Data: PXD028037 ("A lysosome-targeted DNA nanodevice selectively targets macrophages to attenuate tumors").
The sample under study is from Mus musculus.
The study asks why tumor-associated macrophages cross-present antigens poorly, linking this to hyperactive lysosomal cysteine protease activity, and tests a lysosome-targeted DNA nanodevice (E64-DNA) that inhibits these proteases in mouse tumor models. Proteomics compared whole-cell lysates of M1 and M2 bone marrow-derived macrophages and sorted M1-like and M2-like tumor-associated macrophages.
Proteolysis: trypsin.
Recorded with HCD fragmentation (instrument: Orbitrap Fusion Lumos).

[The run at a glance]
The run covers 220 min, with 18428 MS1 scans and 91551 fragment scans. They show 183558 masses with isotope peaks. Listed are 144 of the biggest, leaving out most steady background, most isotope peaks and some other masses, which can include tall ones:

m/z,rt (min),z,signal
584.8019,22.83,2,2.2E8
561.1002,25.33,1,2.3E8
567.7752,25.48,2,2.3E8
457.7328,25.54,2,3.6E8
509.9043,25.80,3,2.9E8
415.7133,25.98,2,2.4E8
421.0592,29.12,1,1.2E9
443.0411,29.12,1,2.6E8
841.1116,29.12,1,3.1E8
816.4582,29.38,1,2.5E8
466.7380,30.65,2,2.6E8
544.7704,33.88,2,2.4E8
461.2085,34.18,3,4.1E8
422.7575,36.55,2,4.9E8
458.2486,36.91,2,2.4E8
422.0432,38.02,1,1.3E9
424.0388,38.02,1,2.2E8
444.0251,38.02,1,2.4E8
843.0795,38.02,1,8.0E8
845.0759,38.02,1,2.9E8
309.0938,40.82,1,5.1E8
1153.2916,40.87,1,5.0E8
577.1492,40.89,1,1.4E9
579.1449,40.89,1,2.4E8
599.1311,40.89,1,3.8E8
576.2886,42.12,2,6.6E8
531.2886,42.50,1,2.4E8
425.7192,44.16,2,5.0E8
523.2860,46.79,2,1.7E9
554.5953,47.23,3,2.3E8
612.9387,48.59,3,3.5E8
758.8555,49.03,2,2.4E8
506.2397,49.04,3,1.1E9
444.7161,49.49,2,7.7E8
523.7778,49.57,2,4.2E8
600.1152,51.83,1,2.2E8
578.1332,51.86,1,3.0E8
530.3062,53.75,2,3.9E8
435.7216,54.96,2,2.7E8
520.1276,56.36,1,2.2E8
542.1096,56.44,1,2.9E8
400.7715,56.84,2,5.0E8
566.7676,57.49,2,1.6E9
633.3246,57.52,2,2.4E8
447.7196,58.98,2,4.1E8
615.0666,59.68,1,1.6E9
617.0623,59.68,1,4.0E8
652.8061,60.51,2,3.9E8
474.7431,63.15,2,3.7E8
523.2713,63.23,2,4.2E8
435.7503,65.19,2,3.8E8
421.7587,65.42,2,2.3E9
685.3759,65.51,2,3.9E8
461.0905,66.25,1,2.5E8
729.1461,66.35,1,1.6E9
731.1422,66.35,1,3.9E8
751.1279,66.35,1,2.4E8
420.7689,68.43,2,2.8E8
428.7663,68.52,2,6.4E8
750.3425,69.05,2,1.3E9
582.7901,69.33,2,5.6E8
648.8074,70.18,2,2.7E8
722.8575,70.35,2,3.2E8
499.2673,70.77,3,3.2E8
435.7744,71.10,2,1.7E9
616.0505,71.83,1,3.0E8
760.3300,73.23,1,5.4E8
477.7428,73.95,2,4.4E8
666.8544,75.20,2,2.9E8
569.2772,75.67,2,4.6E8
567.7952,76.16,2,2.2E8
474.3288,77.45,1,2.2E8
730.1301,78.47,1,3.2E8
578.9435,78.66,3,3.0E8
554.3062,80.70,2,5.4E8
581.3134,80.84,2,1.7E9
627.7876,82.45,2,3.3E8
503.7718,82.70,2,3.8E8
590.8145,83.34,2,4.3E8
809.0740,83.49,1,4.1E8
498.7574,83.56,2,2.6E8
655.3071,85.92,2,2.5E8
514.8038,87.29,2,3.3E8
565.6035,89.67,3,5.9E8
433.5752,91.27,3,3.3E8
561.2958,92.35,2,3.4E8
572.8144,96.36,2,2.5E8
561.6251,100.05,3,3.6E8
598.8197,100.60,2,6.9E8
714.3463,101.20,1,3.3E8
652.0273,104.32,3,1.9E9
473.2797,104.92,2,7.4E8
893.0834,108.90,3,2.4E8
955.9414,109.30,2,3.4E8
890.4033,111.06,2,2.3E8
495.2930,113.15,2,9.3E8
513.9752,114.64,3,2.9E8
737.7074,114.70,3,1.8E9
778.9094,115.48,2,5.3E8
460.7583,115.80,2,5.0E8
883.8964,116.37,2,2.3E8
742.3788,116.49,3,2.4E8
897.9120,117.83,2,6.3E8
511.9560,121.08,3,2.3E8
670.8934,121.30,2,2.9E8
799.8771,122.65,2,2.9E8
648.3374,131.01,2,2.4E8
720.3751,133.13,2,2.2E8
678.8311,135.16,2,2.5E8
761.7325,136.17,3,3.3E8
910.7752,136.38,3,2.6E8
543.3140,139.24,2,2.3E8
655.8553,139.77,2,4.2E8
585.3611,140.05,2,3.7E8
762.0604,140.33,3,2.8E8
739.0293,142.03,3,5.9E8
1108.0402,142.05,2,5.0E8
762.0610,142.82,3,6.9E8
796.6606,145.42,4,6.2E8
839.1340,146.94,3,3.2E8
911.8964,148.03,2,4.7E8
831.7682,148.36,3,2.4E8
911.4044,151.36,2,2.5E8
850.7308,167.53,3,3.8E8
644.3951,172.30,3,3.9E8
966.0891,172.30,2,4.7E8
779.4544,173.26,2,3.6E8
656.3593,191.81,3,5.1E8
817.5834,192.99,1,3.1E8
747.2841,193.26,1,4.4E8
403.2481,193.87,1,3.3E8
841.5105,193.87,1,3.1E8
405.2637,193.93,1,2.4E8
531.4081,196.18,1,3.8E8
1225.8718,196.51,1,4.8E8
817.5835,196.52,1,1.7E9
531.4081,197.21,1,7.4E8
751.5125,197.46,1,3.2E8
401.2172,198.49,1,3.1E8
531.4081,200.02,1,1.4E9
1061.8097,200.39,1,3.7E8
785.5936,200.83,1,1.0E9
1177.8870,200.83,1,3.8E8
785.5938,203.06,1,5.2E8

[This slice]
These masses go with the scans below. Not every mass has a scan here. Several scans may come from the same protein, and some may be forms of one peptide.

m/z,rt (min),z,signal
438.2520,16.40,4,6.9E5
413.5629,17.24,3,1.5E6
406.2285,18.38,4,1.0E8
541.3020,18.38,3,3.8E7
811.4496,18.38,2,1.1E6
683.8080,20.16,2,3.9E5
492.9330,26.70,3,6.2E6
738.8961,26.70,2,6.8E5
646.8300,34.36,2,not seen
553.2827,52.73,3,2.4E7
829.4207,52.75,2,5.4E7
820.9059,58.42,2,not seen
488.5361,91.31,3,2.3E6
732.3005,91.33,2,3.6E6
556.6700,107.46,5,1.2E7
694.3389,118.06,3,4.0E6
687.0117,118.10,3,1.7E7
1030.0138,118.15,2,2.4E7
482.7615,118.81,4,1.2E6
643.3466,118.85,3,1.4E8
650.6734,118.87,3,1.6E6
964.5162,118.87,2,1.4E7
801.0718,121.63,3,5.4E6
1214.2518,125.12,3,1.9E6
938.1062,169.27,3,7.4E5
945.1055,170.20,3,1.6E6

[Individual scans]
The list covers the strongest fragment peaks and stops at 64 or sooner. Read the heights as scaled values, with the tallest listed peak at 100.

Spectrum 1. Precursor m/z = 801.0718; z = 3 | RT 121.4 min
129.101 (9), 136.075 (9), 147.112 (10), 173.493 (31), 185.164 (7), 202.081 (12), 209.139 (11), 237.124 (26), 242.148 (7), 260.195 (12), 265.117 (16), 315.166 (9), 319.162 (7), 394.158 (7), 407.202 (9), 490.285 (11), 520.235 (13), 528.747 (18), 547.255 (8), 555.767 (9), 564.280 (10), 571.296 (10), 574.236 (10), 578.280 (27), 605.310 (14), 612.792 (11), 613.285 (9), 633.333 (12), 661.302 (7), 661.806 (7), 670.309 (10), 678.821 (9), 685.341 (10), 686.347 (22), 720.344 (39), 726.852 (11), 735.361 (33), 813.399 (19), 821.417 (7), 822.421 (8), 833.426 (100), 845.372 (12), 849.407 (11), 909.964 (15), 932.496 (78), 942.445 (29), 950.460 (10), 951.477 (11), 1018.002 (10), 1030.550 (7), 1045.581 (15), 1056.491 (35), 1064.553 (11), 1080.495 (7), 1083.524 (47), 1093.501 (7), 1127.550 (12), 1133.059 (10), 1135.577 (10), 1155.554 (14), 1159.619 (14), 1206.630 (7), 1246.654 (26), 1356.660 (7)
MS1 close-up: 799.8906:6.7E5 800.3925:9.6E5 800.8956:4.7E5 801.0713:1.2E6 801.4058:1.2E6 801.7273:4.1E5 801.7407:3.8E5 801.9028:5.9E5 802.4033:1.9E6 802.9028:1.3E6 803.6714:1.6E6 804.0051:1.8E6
Explained peaks:
| m/z | ion |
|---|---|
| 147.112 | y1 +K |
| 260.195 | y2 +L |
| 490.285 | y4 +TE |
| 605.310 | y5 +D |
| 720.344 | y6 +D |
| 833.426 | y7 +I |
| 932.496 | y8 +V |
| 1045.581 | y9 +L |
| 1159.619 | y10 +N |
| 1246.654 | y11 +S |
| 571.296 | b4 |
| 685.341 | b5 +N |
| 813.399 | b6 +Q |
| 407.202 | b6++ |
| 942.445 | b7 +E |
| 1056.491 | b8 +N |
| 528.747 | b8++ |
| 1155.554 | b9 +V |
| 578.280 | b9++ |
| 678.821 | b11++ +SN |
| 735.361 | b12++ +L |
| 129.101 | y1-H2O |
| 520.235 | b8-NH3++ |
| 612.792 | b10-H2O++ |
| 613.285 | b10-NH3++ |
| 670.309 | b11-NH3++ |
| 726.852 | b12-NH3++ |
| 202.081 | SN internal |
| 315.166 | SNL internal |
Likeliest peptide: WRVENQENVSNLVIDDTELK (confidence 99%)

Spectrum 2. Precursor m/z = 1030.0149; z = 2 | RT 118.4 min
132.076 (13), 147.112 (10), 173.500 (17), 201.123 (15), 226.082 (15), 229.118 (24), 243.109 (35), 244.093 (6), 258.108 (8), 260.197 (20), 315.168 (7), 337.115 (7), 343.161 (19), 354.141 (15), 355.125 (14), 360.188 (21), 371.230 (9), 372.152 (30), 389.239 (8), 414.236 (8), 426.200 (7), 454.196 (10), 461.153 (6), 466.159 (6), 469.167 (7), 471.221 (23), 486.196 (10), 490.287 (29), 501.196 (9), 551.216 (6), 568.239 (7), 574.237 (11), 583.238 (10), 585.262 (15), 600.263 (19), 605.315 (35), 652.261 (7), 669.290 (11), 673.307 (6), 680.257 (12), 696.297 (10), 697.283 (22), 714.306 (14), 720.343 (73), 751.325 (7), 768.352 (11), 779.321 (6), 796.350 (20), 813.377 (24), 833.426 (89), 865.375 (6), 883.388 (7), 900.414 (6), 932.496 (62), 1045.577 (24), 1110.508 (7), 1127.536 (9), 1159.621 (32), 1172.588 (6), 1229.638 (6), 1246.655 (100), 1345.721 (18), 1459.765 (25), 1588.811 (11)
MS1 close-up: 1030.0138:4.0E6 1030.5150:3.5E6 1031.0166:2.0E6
Compared with scan 1, the neutral mass is about 342.18 Da lighter. The peaks in common include that scan's y4, y5, y6, y7, y8, y9, y10 and y11. Shifted by that mass: scan 1's b4 to 229.118 (b2 here), b5 to 343.161 (b3 here), b6 to 471.221 (b4 here), b7 to 600.263 (b5 here), b8 to 714.306 (b6 here).
Explained peaks:
| m/z | ion |
|---|---|
| 147.112 | y1 +K |
| 260.197 | y2 +L |
| 389.239 | y3 +E |
| 490.287 | y4 +T |
| 605.315 | y5 +D |
| 720.343 | y6 +D |
| 833.426 | y7 +I |
| 932.496 | y8 +V |
| 1045.577 | y9 +L |
| 1159.621 | y10 +N |
| 1246.655 | y11 +S |
| 1345.721 | y12 +V |
| 1459.765 | y13 +N |
| 1588.811 | y14 +E |
| 229.118 | b2 +VE |
| 343.161 | b3 +N |
| 471.221 | b4 +Q |
| 600.263 | b5 +E |
| 714.306 | b6 +N |
| 813.377 | b7 +V |
| 900.414 | b8 +S |
| 1127.536 | b10 +NL |
| 371.230 | y3-H2O |
| 1229.638 | y11-NH3 |
| 454.196 | b4-NH3 |
| 583.238 | b5-NH3 |
| 696.297 | b6-H2O |
| 697.283 | b6-NH3 |
| 796.350 | b7-NH3 |
| 883.388 | b8-NH3 |
| 1110.508 | b10-NH3 |
| 201.123 | a2 |
| 315.168 | a3 |
| 226.082 | EN-H2O internal |
| 243.109 | NQ internal |
| 244.093 | EN internal |
| 258.108 | QE internal |
| 354.141 | ENQ-H2O internal |
| 372.152 | ENQ internal |
| 414.236 | VSNL internal |
| 461.153 | DDTE internal |
| 486.196 | NQEN internal |
| 501.196 | ENQE internal |
Likeliest peptide: VENQENVSNLVIDDTELK (confidence 99%)

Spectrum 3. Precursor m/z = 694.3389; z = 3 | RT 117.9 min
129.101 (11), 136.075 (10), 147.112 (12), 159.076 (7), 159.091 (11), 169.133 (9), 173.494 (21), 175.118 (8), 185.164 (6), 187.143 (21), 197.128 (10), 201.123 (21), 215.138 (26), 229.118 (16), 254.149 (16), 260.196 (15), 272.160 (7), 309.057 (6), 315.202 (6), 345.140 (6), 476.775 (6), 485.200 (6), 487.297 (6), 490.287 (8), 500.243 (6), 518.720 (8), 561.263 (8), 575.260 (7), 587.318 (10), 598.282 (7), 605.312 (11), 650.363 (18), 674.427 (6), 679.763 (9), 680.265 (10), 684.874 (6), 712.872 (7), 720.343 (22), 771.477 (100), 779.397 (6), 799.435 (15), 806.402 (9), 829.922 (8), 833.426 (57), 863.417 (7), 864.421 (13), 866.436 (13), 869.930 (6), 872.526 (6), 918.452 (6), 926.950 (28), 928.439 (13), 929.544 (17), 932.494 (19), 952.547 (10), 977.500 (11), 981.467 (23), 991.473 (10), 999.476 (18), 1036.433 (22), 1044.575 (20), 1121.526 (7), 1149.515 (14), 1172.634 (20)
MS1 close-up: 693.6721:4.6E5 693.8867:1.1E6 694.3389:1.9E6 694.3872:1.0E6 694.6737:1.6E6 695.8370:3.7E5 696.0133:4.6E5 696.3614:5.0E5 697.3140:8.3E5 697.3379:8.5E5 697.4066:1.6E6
Relative to scan 2, the neutral mass is about 21.98 Da heavier. The peaks in common include that scan's b2, y1, y2, y4, y5, y6, y7 and y8. Shifted by that mass: that scan's b10 to 1149.515.
Explained peaks:
| m/z | ion |
|---|---|
| 147.112 | y1 +K |
| 260.196 | y2 +L |
| 490.287 | y4 +TE |
| 605.312 | y5 +D |
| 720.343 | y6 +D |
| 833.426 | y7 +I |
| 932.494 | y8 +V |
| 869.930 | y15++ |
| 926.950 | y16++ +N |
| 991.473 | y17++ +E |
| 229.118 | b2 +VE |
| 1036.433 | b9 |
| 1149.515 | b10 +L |
| 129.101 | y1-H2O |
| 201.123 | a2 |
| 1121.526 | a10 |
Likeliest peptide: VENQENVSNLVIDDTELK + a sodium ion in place of a proton (+21.982 Da) (site open) (confidence 90%)

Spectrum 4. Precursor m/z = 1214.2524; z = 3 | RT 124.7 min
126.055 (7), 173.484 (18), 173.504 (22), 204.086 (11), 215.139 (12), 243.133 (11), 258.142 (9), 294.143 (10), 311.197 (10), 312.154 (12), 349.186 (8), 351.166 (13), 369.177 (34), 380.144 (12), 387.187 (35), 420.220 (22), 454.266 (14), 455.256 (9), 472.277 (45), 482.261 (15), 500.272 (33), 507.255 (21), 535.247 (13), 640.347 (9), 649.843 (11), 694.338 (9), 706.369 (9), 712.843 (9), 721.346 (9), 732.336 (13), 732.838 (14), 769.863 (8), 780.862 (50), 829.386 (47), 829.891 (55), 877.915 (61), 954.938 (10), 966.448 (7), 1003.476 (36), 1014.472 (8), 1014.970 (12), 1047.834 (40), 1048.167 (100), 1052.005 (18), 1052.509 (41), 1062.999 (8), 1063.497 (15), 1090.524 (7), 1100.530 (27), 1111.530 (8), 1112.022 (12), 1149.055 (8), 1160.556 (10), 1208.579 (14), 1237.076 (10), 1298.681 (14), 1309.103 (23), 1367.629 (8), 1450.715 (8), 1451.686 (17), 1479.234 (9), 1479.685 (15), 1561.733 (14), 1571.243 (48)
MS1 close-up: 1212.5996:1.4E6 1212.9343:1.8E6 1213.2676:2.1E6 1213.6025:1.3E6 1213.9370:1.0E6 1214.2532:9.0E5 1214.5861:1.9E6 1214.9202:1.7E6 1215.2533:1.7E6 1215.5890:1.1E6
Explained peaks: none
Likeliest peptide: unknown

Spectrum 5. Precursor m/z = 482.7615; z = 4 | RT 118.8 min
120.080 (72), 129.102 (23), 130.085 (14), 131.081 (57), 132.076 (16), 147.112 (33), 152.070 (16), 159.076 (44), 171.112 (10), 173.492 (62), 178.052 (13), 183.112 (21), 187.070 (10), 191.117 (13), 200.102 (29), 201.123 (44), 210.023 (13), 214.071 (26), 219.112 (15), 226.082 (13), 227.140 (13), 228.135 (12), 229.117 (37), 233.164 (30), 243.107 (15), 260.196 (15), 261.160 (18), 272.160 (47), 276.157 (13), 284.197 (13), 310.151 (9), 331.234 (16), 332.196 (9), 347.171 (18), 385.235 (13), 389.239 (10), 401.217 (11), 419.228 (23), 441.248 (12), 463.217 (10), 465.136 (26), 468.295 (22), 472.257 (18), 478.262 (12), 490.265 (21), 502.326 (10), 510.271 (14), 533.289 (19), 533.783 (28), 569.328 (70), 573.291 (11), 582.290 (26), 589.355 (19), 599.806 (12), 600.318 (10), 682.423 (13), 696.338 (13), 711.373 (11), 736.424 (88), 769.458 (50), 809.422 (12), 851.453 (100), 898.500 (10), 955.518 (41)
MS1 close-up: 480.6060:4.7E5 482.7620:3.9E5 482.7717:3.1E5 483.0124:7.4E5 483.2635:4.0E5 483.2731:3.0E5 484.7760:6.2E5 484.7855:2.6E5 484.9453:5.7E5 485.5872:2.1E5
Explained peaks:
| m/z | ion |
|---|---|
| 147.112 | y1 +K |
| 260.196 | y2 +L |
| 331.234 | y3 +A |
| 468.295 | y4 +H |
| 682.423 | y6 +IT |
| 769.458 | y7 +S |
| 385.235 | y7++ |
| 898.500 | y8 +E |
| 955.518 | y9 +G |
| 478.262 | y9++ |
| 159.076 | b2 +SA |
| 272.160 | b3 +L |
| 419.228 | b4 +F |
| 490.265 | b5 +A |
| 129.102 | y1-H2O |
| 130.085 | y1-NH3 |
| 533.289 | y10-H2O++ |
| 533.783 | y10-NH3++ |
| 711.373 | y13-NH3++ |
| 401.217 | b4-H2O |
| 472.257 | b5-H2O |
| 600.318 | b6-H2O |
| 131.081 | a2 |
| 310.151 | THA internal |
| 332.196 | ALF internal |
| 347.171 | FAQ internal |
| 120.080 | imm(F) |
Likeliest peptide: SALFAQINQGESITHALK (confidence 99%)

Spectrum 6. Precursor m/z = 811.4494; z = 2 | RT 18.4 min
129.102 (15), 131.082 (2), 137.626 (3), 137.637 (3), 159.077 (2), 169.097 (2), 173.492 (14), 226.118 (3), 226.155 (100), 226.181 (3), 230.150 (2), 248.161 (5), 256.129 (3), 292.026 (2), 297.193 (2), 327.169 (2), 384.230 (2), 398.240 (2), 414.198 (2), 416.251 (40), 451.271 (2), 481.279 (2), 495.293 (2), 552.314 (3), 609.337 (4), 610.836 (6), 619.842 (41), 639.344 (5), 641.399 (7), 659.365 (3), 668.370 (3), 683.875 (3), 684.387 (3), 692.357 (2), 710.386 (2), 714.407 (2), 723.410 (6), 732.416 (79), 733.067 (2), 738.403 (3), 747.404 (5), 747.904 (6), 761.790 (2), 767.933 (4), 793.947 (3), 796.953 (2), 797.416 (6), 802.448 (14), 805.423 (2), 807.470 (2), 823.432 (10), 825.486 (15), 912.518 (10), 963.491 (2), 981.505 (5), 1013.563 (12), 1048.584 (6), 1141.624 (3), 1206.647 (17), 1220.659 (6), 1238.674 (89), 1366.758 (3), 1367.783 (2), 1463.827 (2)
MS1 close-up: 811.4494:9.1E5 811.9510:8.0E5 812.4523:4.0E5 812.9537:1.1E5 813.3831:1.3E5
Explained peaks:
| m/z | ion |
|---|---|
| 248.161 | y2 +TK |
| 416.251 | y4 +PA |
| 641.399 | y6 +PK |
| 825.486 | y8 +PS |
| 912.518 | y9 +S |
| 1013.563 | y10 +T |
| 1141.624 | y11 +Q |
| 1238.674 | y12 +P |
| 619.842 | y12++ |
| 1366.758 | y13 +K |
| 1463.827 | y14 +P |
| 732.416 | y14++ |
| 767.933 | y15++ +A |
| 159.077 | b2 +SA |
| 256.129 | b3 +P |
| 384.230 | b4 +K |
| 481.279 | b5 +P |
| 609.337 | b6 +Q |
| 710.386 | b7 +T |
| 797.416 | b8 +S |
| 981.505 | b10 +PS |
| 1206.647 | b12 +PK |
| 738.403 | b15++ +PAT |
| 129.102 | y1-H2O |
| 230.150 | y2-H2O |
| 398.240 | y4-H2O |
| 807.470 | y8-H2O |
| 1220.659 | y12-H2O |
| 610.836 | y12-H2O++ |
| 723.410 | y14-H2O++ |
| 963.491 | b10-H2O |
| 131.082 | a2 |
| 802.448 | prec-H2O++ |
| 169.097 | AP internal |
| 226.118 | PQ internal |
| 226.155 | PK internal |
| 297.193 | APK internal |
| 327.169 | PQT internal |
| 414.198 | PQTS internal |
| 451.271 | PKPQ internal |
| 495.293 | PKPAT internal |
| 552.314 | PKPQT internal |
| 639.344 | PKPQTS internal |
Likeliest peptide: SAPKPQTSPSPKPATK (confidence 99%)

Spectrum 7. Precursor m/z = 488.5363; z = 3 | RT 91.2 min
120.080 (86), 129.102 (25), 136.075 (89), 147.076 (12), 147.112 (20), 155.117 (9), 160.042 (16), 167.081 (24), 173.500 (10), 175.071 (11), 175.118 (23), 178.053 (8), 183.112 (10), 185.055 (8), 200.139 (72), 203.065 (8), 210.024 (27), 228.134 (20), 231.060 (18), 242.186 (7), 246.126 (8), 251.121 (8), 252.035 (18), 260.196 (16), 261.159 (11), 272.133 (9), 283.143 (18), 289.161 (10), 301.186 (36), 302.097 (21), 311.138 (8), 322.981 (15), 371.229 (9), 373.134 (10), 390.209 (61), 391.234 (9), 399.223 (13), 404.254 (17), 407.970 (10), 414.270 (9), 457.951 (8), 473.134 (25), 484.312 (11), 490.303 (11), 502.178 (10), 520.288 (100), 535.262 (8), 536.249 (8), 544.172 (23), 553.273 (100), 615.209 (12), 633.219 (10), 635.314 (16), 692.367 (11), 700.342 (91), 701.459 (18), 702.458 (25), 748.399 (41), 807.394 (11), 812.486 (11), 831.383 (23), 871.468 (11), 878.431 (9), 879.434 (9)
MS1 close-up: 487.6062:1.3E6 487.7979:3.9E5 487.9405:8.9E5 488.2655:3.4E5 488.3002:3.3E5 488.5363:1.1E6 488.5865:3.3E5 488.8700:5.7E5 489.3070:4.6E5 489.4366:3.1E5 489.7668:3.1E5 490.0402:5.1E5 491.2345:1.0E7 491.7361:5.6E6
Explained peaks:
| m/z | ion |
|---|---|
| 175.118 | y1 +R |
| 289.161 | y2 +N |
| 390.209 | y3 +T |
| 553.273 | y4 +Y |
| 700.342 | y5 +F |
| 831.383 | y6 +M |
| 633.219 | b6 |
| 272.133 | y2-NH3 |
| 535.262 | y4-H2O |
| 536.249 | y4-NH3 |
| 473.134 | b4-H2O |
| 544.172 | b5-H2O |
| 615.209 | b6-H2O |
| 203.065 | N[Deamidated]D-CO internal |
| 231.060 | N[Deamidated]D internal |
| 283.143 | FY-CO internal |
| 302.097 | N[Deamidated]DA internal |
| 311.138 | FY internal |
| 373.134 | N[Deamidated]DAA internal |
| 120.080 | imm(F) |
| 136.075 | imm(Y) |
Likeliest peptide: EMN[Deamidated]DAAMFYTNR (confidence 95%)

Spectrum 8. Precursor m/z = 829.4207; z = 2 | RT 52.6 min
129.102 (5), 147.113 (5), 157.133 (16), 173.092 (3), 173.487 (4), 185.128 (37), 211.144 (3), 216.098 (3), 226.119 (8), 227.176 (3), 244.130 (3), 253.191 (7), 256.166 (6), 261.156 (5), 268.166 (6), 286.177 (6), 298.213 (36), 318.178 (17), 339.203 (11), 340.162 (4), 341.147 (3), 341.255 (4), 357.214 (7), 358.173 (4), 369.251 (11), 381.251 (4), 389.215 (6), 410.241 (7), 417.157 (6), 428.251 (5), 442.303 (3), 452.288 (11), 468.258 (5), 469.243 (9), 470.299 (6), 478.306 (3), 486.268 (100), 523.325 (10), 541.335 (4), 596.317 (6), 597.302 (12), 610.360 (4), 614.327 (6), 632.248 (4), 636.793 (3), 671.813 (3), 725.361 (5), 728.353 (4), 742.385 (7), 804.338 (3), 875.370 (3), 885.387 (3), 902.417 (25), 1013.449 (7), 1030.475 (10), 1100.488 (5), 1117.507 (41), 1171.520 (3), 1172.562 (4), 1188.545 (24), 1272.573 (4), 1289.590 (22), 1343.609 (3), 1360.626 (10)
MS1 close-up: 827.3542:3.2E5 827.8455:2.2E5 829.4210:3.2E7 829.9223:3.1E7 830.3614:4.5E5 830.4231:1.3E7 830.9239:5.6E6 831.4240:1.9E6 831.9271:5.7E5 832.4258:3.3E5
Explained peaks:
| m/z | ion |
|---|---|
| 147.113 | y1 +K |
| 261.156 | y2 +N |
| 318.178 | y3 +G |
| 389.215 | y4 +A |
| 486.268 | y5 +P |
| 614.327 | y6 +Q |
| 742.385 | y7 +Q |
| 902.417 | y8 +C[Carbamidomethyl] |
| 1030.475 | y9 +Q |
| 1117.507 | y10 +S |
| 1188.545 | y11 +A |
| 1289.590 | y12 +T |
| 1360.626 | y13 +A |
| 185.128 | b2 +AL |
| 298.213 | b3 +L |
| 369.251 | b4 +A |
| 470.299 | b5 +T |
| 541.335 | b6 +A |
| 129.102 | y1-H2O |
| 244.130 | y2-NH3 |
| 469.243 | y5-NH3 |
| 597.302 | y6-NH3 |
| 725.361 | y7-NH3 |
| 885.387 | y8-NH3 |
| 1013.449 | y9-NH3 |
| 1100.488 | y10-NH3 |
| 1171.520 | y11-NH3 |
| 1272.573 | y12-NH3 |
| 636.793 | y12-NH3++ |
| 1343.609 | y13-NH3 |
| 671.813 | y13-H2O++ |
| 728.353 | y14-H2O++ |
| 452.288 | b5-H2O |
| 523.325 | b6-H2O |
| 610.360 | b7-H2O |
| 157.133 | a2 |
| 341.255 | a4 |
| 442.303 | a5 |
| 173.092 | AT internal |
| 216.098 | SQ internal |
| 226.119 | QP internal |
| 227.176 | LL internal |
| 268.166 | LAT-H2O internal |
| 286.177 | LAT internal |
| 340.162 | PAGN internal |
| 357.214 | LATA internal |
| 417.157 | QC[Carbamidomethyl]Q internal |
Likeliest peptide: ALLATASQC[Carbamidomethyl]QQPAGNK (confidence 99%)

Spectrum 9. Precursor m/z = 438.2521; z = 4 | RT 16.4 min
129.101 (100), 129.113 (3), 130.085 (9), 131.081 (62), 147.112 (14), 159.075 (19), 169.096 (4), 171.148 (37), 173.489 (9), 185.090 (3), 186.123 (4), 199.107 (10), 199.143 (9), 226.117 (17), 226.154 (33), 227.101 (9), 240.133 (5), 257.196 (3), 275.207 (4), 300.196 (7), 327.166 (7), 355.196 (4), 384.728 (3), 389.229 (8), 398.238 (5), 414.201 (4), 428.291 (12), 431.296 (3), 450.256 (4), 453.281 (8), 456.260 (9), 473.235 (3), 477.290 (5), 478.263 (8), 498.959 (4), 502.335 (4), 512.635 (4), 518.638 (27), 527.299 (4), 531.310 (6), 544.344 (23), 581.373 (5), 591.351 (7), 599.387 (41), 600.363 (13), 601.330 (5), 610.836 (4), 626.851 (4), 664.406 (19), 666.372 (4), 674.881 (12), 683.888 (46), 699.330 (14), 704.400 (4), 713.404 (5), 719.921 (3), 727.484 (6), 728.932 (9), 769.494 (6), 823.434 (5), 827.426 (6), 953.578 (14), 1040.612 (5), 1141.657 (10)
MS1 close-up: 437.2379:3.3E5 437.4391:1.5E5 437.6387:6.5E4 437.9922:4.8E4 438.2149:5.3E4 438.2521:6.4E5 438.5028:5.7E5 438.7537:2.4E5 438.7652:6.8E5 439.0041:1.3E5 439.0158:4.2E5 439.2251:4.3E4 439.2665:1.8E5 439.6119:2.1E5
Relative to scan 6, the neutral mass is about 128.10 Da heavier. Recurring here: scan 6's b2. Shifted by that mass: scan 6's y4 to 544.344 (y5 here), y6 to 769.494 (y7 here), y8 to 953.578 (y9 here), y9 to 1040.612 (y10 here), y10 to 1141.657 (y11 here).
Explained peaks:
| m/z | ion |
|---|---|
| 147.112 | y1 +K |
| 275.207 | y2 +K |
| 544.344 | y5 +PAT |
| 769.494 | y7 +PK |
| 953.578 | y9 +PS |
| 477.290 | y9++ |
| 1040.612 | y10 +S |
| 1141.657 | y11 +T |
| 683.888 | y13++ +PQ |
| 456.260 | y13+++ |
| 498.959 | y14+++ +K |
| 531.310 | y15+++ +P |
| 159.075 | b2 +SA |
| 129.101 | y1-H2O |
| 130.085 | y1-NH3 |
| 257.196 | y2-H2O |
| 626.851 | y12-NH3++ |
| 674.881 | y13-H2O++ |
| 131.081 | a2 |
| 327.166 | PQT internal |
| 398.238 | KPAT internal |
| 414.201 | PQTS internal |
Likeliest peptide: SAPKPQTSPSPKPATKK (confidence 99%)

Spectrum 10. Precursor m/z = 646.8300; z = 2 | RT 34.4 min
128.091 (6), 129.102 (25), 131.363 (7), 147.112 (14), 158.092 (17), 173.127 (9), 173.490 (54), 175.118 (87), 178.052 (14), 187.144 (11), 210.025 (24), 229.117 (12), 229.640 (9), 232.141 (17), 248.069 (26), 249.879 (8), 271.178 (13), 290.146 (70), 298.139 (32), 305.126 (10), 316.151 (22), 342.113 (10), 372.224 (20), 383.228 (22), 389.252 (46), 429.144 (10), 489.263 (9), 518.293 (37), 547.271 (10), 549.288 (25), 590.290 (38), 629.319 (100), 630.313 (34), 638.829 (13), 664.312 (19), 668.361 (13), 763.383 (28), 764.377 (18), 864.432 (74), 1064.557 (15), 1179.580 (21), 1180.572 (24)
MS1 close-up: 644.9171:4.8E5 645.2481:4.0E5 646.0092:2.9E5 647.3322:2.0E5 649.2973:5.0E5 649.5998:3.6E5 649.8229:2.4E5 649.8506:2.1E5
Explained peaks:
| m/z | ion |
|---|---|
| 147.112 | y1 +K |
| 549.288 | y4 +NC[Carbamidomethyl]K |
| 664.312 | y5 +D |
| 763.383 | y6 +V |
| 864.432 | y7 +T |
| 489.263 | y8++ +I |
| 1064.557 | y9 +S |
| 1179.580 | y10 +N[Deamidated] |
| 590.290 | y10++ |
| 229.117 | b2 +IN[Deamidated] |
| 316.151 | b3 +S |
| 129.102 | y1-H2O |
| 298.139 | b3-H2O |
Likeliest peptide: IN[Deamidated]SITVDNC[Carbamidomethyl]KK (confidence 99%)

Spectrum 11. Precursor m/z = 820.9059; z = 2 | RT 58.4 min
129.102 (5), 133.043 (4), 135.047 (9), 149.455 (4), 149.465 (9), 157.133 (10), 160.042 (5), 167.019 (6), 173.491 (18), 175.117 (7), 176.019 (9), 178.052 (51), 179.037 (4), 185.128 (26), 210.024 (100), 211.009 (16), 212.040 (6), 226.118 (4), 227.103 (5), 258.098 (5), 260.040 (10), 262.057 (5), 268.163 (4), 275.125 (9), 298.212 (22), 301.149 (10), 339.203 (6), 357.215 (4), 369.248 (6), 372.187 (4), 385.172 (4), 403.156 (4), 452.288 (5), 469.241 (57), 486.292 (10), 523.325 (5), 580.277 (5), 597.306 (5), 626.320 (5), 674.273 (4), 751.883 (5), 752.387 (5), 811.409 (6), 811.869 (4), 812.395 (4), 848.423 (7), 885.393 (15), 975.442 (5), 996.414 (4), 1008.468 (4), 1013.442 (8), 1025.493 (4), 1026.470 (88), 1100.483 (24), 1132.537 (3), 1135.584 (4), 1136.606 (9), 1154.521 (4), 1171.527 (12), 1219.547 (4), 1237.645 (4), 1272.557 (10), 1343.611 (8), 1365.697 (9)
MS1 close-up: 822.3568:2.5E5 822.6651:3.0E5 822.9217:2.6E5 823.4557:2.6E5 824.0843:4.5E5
Compared with scan 8, the neutral mass is about 17.03 Da lighter. Recurring here: scan 8's b2, b3 and b4. Shifted by that mass: scan 8's y3 to 301.149, y4 to 372.187, y5 to 469.241, y6 to 597.306, y8 to 885.393.
Explained peaks:
| m/z | ion |
|---|---|
| 301.149 | y3 +GN[Ammonia-loss]K |
| 372.187 | y4 +A |
| 469.241 | y5 +P |
| 597.306 | y6 +Q |
| 885.393 | y8 +C[Carbamidomethyl]Q |
| 1013.442 | y9 +Q |
| 1100.483 | y10 +S |
| 1171.527 | y11 +A |
| 1272.557 | y12 +T |
| 1343.611 | y13 +A |
| 185.128 | b2 +AL |
| 298.212 | b3 +L |
| 369.248 | b4 +A |
| 129.102 | y1-H2O |
| 226.118 | y2-H2O |
| 227.103 | y2-NH3 |
| 580.277 | y6-NH3 |
| 996.414 | y9-NH3 |
| 452.288 | b5-H2O |
| 523.325 | b6-H2O |
| 157.133 | a2 |
| 812.395 | prec-NH3++ |
| 357.215 | LATA internal |
| 133.043 | imm(C(cam)) |
Likeliest peptide: ALLATASQC[Carbamidomethyl]QQPAGN[Ammonia-loss]K (confidence 75%); or another sequence or form (confidence 25%)

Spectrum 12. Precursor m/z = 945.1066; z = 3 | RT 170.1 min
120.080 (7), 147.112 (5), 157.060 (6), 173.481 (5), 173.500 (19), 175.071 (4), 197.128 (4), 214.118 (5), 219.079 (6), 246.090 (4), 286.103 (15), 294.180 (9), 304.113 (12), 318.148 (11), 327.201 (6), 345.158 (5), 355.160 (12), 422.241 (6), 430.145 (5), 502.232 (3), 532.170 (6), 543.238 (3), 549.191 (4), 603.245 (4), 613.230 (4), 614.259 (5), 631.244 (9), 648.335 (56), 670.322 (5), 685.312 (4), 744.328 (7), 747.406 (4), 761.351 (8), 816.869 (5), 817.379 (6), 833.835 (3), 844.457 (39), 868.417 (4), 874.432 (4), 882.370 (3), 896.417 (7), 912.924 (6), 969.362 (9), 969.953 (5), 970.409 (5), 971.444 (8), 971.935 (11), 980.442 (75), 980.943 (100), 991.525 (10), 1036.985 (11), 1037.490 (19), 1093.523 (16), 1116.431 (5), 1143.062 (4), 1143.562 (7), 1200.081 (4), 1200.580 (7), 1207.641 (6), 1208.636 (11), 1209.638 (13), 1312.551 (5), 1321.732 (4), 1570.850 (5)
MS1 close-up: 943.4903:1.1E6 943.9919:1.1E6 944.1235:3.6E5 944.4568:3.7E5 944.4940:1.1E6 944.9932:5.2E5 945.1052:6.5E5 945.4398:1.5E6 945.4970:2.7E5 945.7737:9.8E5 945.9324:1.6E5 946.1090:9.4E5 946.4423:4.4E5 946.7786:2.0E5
Explained peaks:
| m/z | ion |
|---|---|
| 147.112 | y1 +K |
| 294.180 | y2 +F |
| 422.241 | y3 +Q |
| 648.335 | y5 +PE |
| 747.406 | y6 +V |
| 844.457 | y7 +P |
| 991.525 | y8 +F |
| 816.869 | y14++ |
| 980.442 | y17++ +PTE |
| 1036.985 | y18++ +I |
| 1093.523 | y19++ +L |
| 1143.062 | y20++ +V |
| 1200.081 | y21++ +N |
| 175.071 | b2 +SS |
| 304.113 | b3 +E |
| 549.191 | b5 +MN |
| 761.351 | b7 +VL |
| 874.432 | b8 +I |
| 971.444 | y17-H2O++ |
| 971.935 | y17-NH3++ |
| 157.060 | b2-H2O |
| 286.103 | b3-H2O |
| 532.170 | b5-NH3 |
| 631.244 | b6-NH3 |
| 744.328 | b7-NH3 |
| 197.128 | PV internal |
| 214.118 | NV internal |
| 246.090 | MN internal |
| 327.201 | NVL internal |
| 345.158 | MNV internal |
| 355.160 | PEQ internal |
| 502.232 | PEQF internal |
| 120.080 | imm(F) |
| 980.943 | y17++ isotope |
| 1037.490 | y18++ isotope |
| 1143.562 | y20++ isotope |
| 1200.580 | y21++ isotope |
Likeliest peptide: SSEMNVLIPTEGGDFNEFPVPEQFK + a sodium ion in place of a proton (+21.982 Da) (site open) (confidence 90%)

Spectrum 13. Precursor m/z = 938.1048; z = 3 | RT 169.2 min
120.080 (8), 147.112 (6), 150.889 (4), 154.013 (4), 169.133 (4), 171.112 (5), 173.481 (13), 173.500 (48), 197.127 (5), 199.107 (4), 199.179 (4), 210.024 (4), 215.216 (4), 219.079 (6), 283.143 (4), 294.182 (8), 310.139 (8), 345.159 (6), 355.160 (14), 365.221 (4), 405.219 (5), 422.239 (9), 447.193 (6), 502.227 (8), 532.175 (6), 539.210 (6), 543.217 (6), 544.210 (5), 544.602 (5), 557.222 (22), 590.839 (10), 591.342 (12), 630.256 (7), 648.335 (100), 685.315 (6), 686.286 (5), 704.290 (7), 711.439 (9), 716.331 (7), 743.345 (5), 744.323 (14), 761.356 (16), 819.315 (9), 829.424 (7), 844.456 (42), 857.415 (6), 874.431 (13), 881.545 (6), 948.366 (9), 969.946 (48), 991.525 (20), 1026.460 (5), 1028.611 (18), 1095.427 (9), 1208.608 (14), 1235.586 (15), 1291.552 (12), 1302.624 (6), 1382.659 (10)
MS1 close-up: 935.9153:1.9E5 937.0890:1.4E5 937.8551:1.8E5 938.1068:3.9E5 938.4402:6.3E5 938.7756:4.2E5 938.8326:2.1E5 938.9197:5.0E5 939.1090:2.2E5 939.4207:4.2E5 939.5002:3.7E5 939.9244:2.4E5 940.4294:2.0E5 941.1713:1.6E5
Against scan 12, the neutral mass is about 21.01 Da lighter. Shared peaks include that scan's b7, b8, y1, y2, y3, y5, y7 and y8. Moved by the same mass, divided by the ion's charge: that scan's y17++ to 969.946.
Explained peaks:
| m/z | ion |
|---|---|
| 147.112 | y1 +K |
| 294.182 | y2 +F |
| 422.239 | y3 +Q |
| 648.335 | y5 +PE |
| 844.456 | y7 +PV |
| 991.525 | y8 +F |
| 1235.586 | y10 +N[Deamidated]E |
| 1382.659 | y11 +F |
| 969.946 | y17++ |
| 761.356 | b7 |
| 874.431 | b8 +I |
| 532.175 | b5-NH3 |
| 630.256 | b6-H2O |
| 743.345 | b7-H2O |
| 744.323 | b7-NH3 |
| 857.415 | b8-NH3 |
| 169.133 | PV-CO internal |
| 171.112 | PT-CO internal |
| 197.127 | PV internal |
| 199.107 | PT internal |
| 345.159 | MNV internal |
| 355.160 | PEQ internal |
| 502.227 | PEQF internal |
| 539.210 | FN[Deamidated]EF internal |
| 557.222 | PTEGGD internal |
| 120.080 | imm(F) |
Likeliest peptide: SSEMNVLIPTEGGDFN[Deamidated]EFPVPEQFK (confidence 90%)

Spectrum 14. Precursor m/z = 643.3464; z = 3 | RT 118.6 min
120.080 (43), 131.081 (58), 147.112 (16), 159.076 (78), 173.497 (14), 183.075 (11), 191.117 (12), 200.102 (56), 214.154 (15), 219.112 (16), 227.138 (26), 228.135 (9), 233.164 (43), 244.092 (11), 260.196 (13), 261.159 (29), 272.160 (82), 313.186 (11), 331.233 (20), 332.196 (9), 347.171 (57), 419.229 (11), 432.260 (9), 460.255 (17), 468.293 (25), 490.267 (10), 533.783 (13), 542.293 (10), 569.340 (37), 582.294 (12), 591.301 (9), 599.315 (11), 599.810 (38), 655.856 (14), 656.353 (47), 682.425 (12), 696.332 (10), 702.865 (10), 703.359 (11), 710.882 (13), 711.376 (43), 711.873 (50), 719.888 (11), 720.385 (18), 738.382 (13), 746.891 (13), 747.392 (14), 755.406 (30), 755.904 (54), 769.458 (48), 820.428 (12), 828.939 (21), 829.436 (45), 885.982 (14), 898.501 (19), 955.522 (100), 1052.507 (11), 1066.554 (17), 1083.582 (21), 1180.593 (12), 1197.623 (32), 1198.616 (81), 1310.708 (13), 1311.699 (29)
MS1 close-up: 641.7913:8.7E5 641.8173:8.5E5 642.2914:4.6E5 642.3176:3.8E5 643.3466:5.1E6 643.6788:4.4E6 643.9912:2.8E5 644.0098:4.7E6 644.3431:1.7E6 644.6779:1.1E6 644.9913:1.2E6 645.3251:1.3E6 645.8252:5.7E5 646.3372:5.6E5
The same neutral mass as scan 5, in a different charge state and at about the same time. Recurring here: scan 5's y1, y2, y3, y4, y6, y7, y8 and y9.
Explained peaks:
| m/z | ion |
|---|---|
| 147.112 | y1 +K |
| 260.196 | y2 +L |
| 331.233 | y3 +A |
| 468.293 | y4 +H |
| 569.340 | y5 +T |
| 682.425 | y6 +I |
| 769.458 | y7 +S |
| 898.501 | y8 +E |
| 955.522 | y9 +G |
| 1083.582 | y10 +Q |
| 542.293 | y10++ |
| 1197.623 | y11 +N |
| 599.315 | y11++ |
| 1310.708 | y12 +I |
| 655.856 | y12++ |
| 719.888 | y13++ +Q |
| 755.406 | y14++ +A |
| 828.939 | y15++ +F |
| 159.076 | b2 +SA |
| 272.160 | b3 +L |
| 419.229 | b4 +F |
| 490.267 | b5 +A |
| 1066.554 | y10-NH3 |
| 533.783 | y10-NH3++ |
| 1180.593 | y11-NH3 |
| 710.882 | y13-H2O++ |
| 711.376 | y13-NH3++ |
| 746.891 | y14-NH3++ |
| 820.428 | y15-NH3++ |
| 131.081 | a2 |
| 191.117 | FA-CO internal |
| 200.102 | AQ internal |
| 219.112 | FA internal |
| 228.135 | IN internal |
| 233.164 | LF-CO internal |
| 261.159 | LF internal |
| 313.186 | AQI internal |
| 332.196 | ALF internal |
| 347.171 | FAQ internal |
| 460.255 | LFAQ internal |
| 120.080 | imm(F) |
| 711.873 | y13-NH3++ isotope |
| 720.385 | y13++ isotope |
| 747.392 | y14-NH3++ isotope |
| 755.904 | y14++ isotope |
Likeliest peptide: SALFAQINQGESITHALK (confidence 99%)

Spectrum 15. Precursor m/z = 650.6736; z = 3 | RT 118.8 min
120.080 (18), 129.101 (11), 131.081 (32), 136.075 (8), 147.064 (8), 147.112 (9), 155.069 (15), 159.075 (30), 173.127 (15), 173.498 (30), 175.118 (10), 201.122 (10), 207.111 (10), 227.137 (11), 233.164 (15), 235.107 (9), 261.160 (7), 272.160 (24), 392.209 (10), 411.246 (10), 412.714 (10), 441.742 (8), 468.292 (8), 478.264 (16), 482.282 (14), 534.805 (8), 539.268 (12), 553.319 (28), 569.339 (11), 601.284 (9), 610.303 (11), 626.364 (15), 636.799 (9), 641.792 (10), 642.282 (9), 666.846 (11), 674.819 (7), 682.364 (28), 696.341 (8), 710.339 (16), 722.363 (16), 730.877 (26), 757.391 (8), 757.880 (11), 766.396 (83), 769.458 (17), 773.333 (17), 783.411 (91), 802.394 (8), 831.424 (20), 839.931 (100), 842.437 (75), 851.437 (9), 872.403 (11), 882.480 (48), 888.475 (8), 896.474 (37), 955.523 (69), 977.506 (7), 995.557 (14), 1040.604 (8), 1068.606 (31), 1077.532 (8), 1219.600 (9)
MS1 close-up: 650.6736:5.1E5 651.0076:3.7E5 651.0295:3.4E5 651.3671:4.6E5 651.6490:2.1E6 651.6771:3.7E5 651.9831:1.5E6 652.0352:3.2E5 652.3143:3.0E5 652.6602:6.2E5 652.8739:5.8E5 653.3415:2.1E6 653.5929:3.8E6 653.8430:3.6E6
Compared with scan 14, the neutral mass is about 21.98 Da heavier. Shared peaks include that scan's b2, b3, y1, y4, y5 and y7. Moved by the same mass, divided by the ion's charge: scan 14's y9 to 977.506, y11 to 1219.600, y11++ to 610.303, y12++ to 666.846, y13++ to 730.877.
Explained peaks:
| m/z | ion |
|---|---|
| 147.112 | y1 +K |
| 468.292 | y4 +HAL |
| 569.339 | y5 +T |
| 769.458 | y7 +SI |
| 977.506 | y9 +GE[Cation:Na] |
| 1219.600 | y11 +NQ |
| 610.303 | y11++ |
| 666.846 | y12++ +I |
| 730.877 | y13++ +Q |
| 766.396 | y14++ +A |
| 839.931 | y15++ +F |
| 896.474 | y16++ +L |
| 159.075 | b2 +SA |
| 272.160 | b3 +L |
| 129.101 | y1-H2O |
| 722.363 | y13-NH3++ |
| 757.391 | y14-H2O++ |
| 757.880 | y14-NH3++ |
| 831.424 | y15-NH3++ |
| 131.081 | a2 |
| 120.080 | imm(F) |
Likeliest peptide: SALFAQINQGESITHALK and a sodium ion in place of a proton (+21.982 Da), position not fixed by the fragments (confidence 90%)

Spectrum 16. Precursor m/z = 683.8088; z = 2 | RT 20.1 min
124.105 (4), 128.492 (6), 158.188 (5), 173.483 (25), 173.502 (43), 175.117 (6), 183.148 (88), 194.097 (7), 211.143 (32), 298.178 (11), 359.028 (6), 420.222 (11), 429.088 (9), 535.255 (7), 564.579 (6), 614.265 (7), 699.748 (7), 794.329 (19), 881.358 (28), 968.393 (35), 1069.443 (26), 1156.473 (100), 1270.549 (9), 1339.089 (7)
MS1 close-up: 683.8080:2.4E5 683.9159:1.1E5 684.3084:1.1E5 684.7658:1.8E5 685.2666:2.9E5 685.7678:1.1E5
Explained peaks:
| m/z | ion |
|---|---|
| 175.117 | y1 +R |
| 420.222 | y4 +SAS |
| 535.255 | y5 +D |
| 794.329 | y8 +GSD |
| 881.358 | y9 +S |
| 968.393 | y10 +S |
| 1069.443 | y11 +T |
| 1156.473 | y12 +S |
| 211.143 | b2 +PI |
| 298.178 | b3 +S |
| 183.148 | a2 |
Likeliest peptide: PISTSSGSDDSASR (confidence 99%)

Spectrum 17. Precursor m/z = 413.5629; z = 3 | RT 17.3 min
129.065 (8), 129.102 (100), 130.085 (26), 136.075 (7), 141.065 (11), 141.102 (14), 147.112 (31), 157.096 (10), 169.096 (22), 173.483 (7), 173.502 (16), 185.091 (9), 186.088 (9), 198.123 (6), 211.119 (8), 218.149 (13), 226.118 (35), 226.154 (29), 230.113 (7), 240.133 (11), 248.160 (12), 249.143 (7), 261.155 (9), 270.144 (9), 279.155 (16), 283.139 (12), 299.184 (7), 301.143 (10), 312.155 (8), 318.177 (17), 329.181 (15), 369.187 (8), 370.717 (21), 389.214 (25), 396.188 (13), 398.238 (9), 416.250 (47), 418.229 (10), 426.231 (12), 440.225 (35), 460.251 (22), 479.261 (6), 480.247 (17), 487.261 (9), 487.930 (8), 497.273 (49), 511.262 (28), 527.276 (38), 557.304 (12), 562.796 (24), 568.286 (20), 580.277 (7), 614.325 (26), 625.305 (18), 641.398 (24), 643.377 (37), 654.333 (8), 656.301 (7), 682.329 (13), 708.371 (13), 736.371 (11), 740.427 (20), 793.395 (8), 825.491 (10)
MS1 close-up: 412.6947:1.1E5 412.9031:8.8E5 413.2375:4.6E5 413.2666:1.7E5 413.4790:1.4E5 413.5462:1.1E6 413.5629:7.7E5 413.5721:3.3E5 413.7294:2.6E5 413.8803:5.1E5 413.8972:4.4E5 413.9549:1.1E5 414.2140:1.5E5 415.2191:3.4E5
Against scan 6, the neutral mass is about 383.22 Da lighter. The peaks in common include scan 6's y2, y4, y6 and y8. Shifted by that mass: scan 6's b6 to 226.118 (b2 here).
Explained peaks:
| m/z | ion |
|---|---|
| 147.112 | y1 +K |
| 248.160 | y2 +T |
| 416.250 | y4 +PA |
| 641.398 | y6 +PK |
| 825.491 | y8 +PS |
| 226.118 | b2 +PQ |
| 129.102 | y1-H2O |
| 130.085 | y1-NH3 |
| 398.238 | y4-H2O |
| 562.796 | y11-NH3++ |
| 396.188 | b4-H2O |
| 580.277 | b6-H2O |
| 487.261 | b10-H2O++ |
| 198.123 | a2 |
| 270.144 | PAT internal |
Likeliest peptide: PQTSPSPKPATK (confidence 99%)

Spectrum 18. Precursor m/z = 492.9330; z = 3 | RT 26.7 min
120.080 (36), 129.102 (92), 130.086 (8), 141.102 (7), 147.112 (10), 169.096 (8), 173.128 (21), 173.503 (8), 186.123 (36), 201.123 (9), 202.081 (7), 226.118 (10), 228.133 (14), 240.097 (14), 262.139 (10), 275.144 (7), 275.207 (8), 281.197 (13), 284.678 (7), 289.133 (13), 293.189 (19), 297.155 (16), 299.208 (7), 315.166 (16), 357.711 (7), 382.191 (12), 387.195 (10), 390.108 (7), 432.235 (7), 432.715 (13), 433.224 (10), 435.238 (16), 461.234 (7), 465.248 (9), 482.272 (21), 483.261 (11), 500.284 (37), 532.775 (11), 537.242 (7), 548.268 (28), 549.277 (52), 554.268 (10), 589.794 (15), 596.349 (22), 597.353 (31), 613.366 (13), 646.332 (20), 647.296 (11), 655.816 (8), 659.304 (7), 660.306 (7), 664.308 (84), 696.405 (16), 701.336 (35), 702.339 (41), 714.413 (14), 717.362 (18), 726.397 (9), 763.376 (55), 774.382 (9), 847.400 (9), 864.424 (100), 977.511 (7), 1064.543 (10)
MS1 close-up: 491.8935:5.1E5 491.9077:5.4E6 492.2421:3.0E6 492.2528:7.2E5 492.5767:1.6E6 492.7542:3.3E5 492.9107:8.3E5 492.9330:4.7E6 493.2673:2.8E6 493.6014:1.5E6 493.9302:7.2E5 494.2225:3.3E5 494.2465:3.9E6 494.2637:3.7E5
Against scan 10, the neutral mass is about 184.13 Da heavier. Shared peaks include scan 10's y1, y4, y5, y6, y7 and y9. Moved by the same mass: that scan's b3 to 500.284 (b5 here).
Explained peaks:
| m/z | ion |
|---|---|
| 147.112 | y1 +K |
| 275.207 | y2 +K |
| 435.238 | y3 +C[Carbamidomethyl] |
| 549.277 | y4 +N |
| 275.144 | y4++ |
| 664.308 | y5 +D |
| 763.376 | y6 +V |
| 382.191 | y6++ |
| 864.424 | y7 +T |
| 432.715 | y7++ |
| 977.511 | y8 +I |
| 1064.543 | y9 +S |
| 532.775 | y9++ |
| 589.794 | y10++ +N |
| 646.332 | y11++ +I |
| 186.123 | b2 +GK |
| 299.208 | b3 +I |
| 500.284 | b5 +NS |
| 613.366 | b6 +I |
| 714.413 | b7 +T |
| 357.711 | b7++ |
| 129.102 | y1-H2O |
| 130.086 | y1-NH3 |
| 847.400 | y7-NH3 |
| 169.096 | b2-NH3 |
| 281.197 | b3-H2O |
| 141.102 | b3-H2O++ |
| 482.272 | b5-H2O |
| 483.261 | b5-NH3 |
| 696.405 | b7-H2O |
| 173.128 | SI-CO internal |
| 201.123 | SI internal |
| 202.081 | NS internal |
| 228.133 | IN internal |
| 289.133 | C[Carbamidomethyl]K internal |
| 297.155 | INS-H2O internal |
| 315.166 | INS internal |
| 390.108 | DNC[Carbamidomethyl] internal |
Likeliest peptide: GKINSITVDNC[Carbamidomethyl]KK (confidence 99%)

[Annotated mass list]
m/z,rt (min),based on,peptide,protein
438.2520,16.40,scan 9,SAPKPQTSPSPKPATKK,Cap1
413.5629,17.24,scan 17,PQTSPSPKPATK,Cap1
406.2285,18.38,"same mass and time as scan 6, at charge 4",SAPKPQTSPSPKPATK,Cap1
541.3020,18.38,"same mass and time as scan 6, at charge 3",SAPKPQTSPSPKPATK,Cap1
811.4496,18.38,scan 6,SAPKPQTSPSPKPATK,Cap1
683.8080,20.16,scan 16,PISTSSGSDDSASR,Cap1
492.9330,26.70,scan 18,GKINSITVDNC[Carbamidomethyl]KK,Cap1
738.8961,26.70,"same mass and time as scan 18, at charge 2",GKINSITVDNC[Carbamidomethyl]KK,Cap1
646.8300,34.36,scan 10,IN[Deamidated]SITVDNC[Carbamidomethyl]KK,Cap1
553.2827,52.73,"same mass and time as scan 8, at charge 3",ALLATASQC[Carbamidomethyl]QQPAGNK,Cap1
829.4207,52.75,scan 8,ALLATASQC[Carbamidomethyl]QQPAGNK,Cap1
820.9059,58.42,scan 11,ALLATASQC[Carbamidomethyl]QQPAGN[Ammonia-loss]K (uncertain),"Cap1, if the peptide is right"
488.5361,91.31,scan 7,EMN[Deamidated]DAAMFYTNR,Cap1
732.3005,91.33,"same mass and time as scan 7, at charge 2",EMN[Deamidated]DAAMFYTNR,Cap1
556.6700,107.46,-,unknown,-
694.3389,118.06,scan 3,VENQENVSNLVIDDTELK with a sodium ion in place of a proton (+21.982 Da) (unlocalised),Cap1
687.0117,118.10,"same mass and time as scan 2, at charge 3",VENQENVSNLVIDDTELK,Cap1
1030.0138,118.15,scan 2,VENQENVSNLVIDDTELK,Cap1
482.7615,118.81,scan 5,SALFAQINQGESITHALK,Cap1
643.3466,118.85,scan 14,SALFAQINQGESITHALK,Cap1
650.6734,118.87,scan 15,"SALFAQINQGESITHALK and a sodium ion in place of a proton (+21.982 Da), position not fixed by the fragments",Cap1
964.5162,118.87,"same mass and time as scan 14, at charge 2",SALFAQINQGESITHALK,Cap1
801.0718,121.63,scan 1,WRVENQENVSNLVIDDTELK,Cap1
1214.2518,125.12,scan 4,unknown,-
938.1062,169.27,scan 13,SSEMNVLIPTEGGDFN[Deamidated]EFPVPEQFK,Cap1
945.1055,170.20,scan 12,"SSEMNVLIPTEGGDFNEFPVPEQFK plus a sodium ion in place of a proton (+21.982 Da), site not determined",Cap1

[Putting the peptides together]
- Scans 1, 2, 3, 5, 6, 7, 8, 9, 10, 12, 13, 14, 15, 16, 17 and 18: 12 peptides of Adenylyl cyclase-associated protein 1 (Cap1, P40124). These scans cover residues 84-99, 155-166, 240-271, 300-316, 328-347, 364-376 and 433-457 of its 474 residues. Scan 11 may belong here too.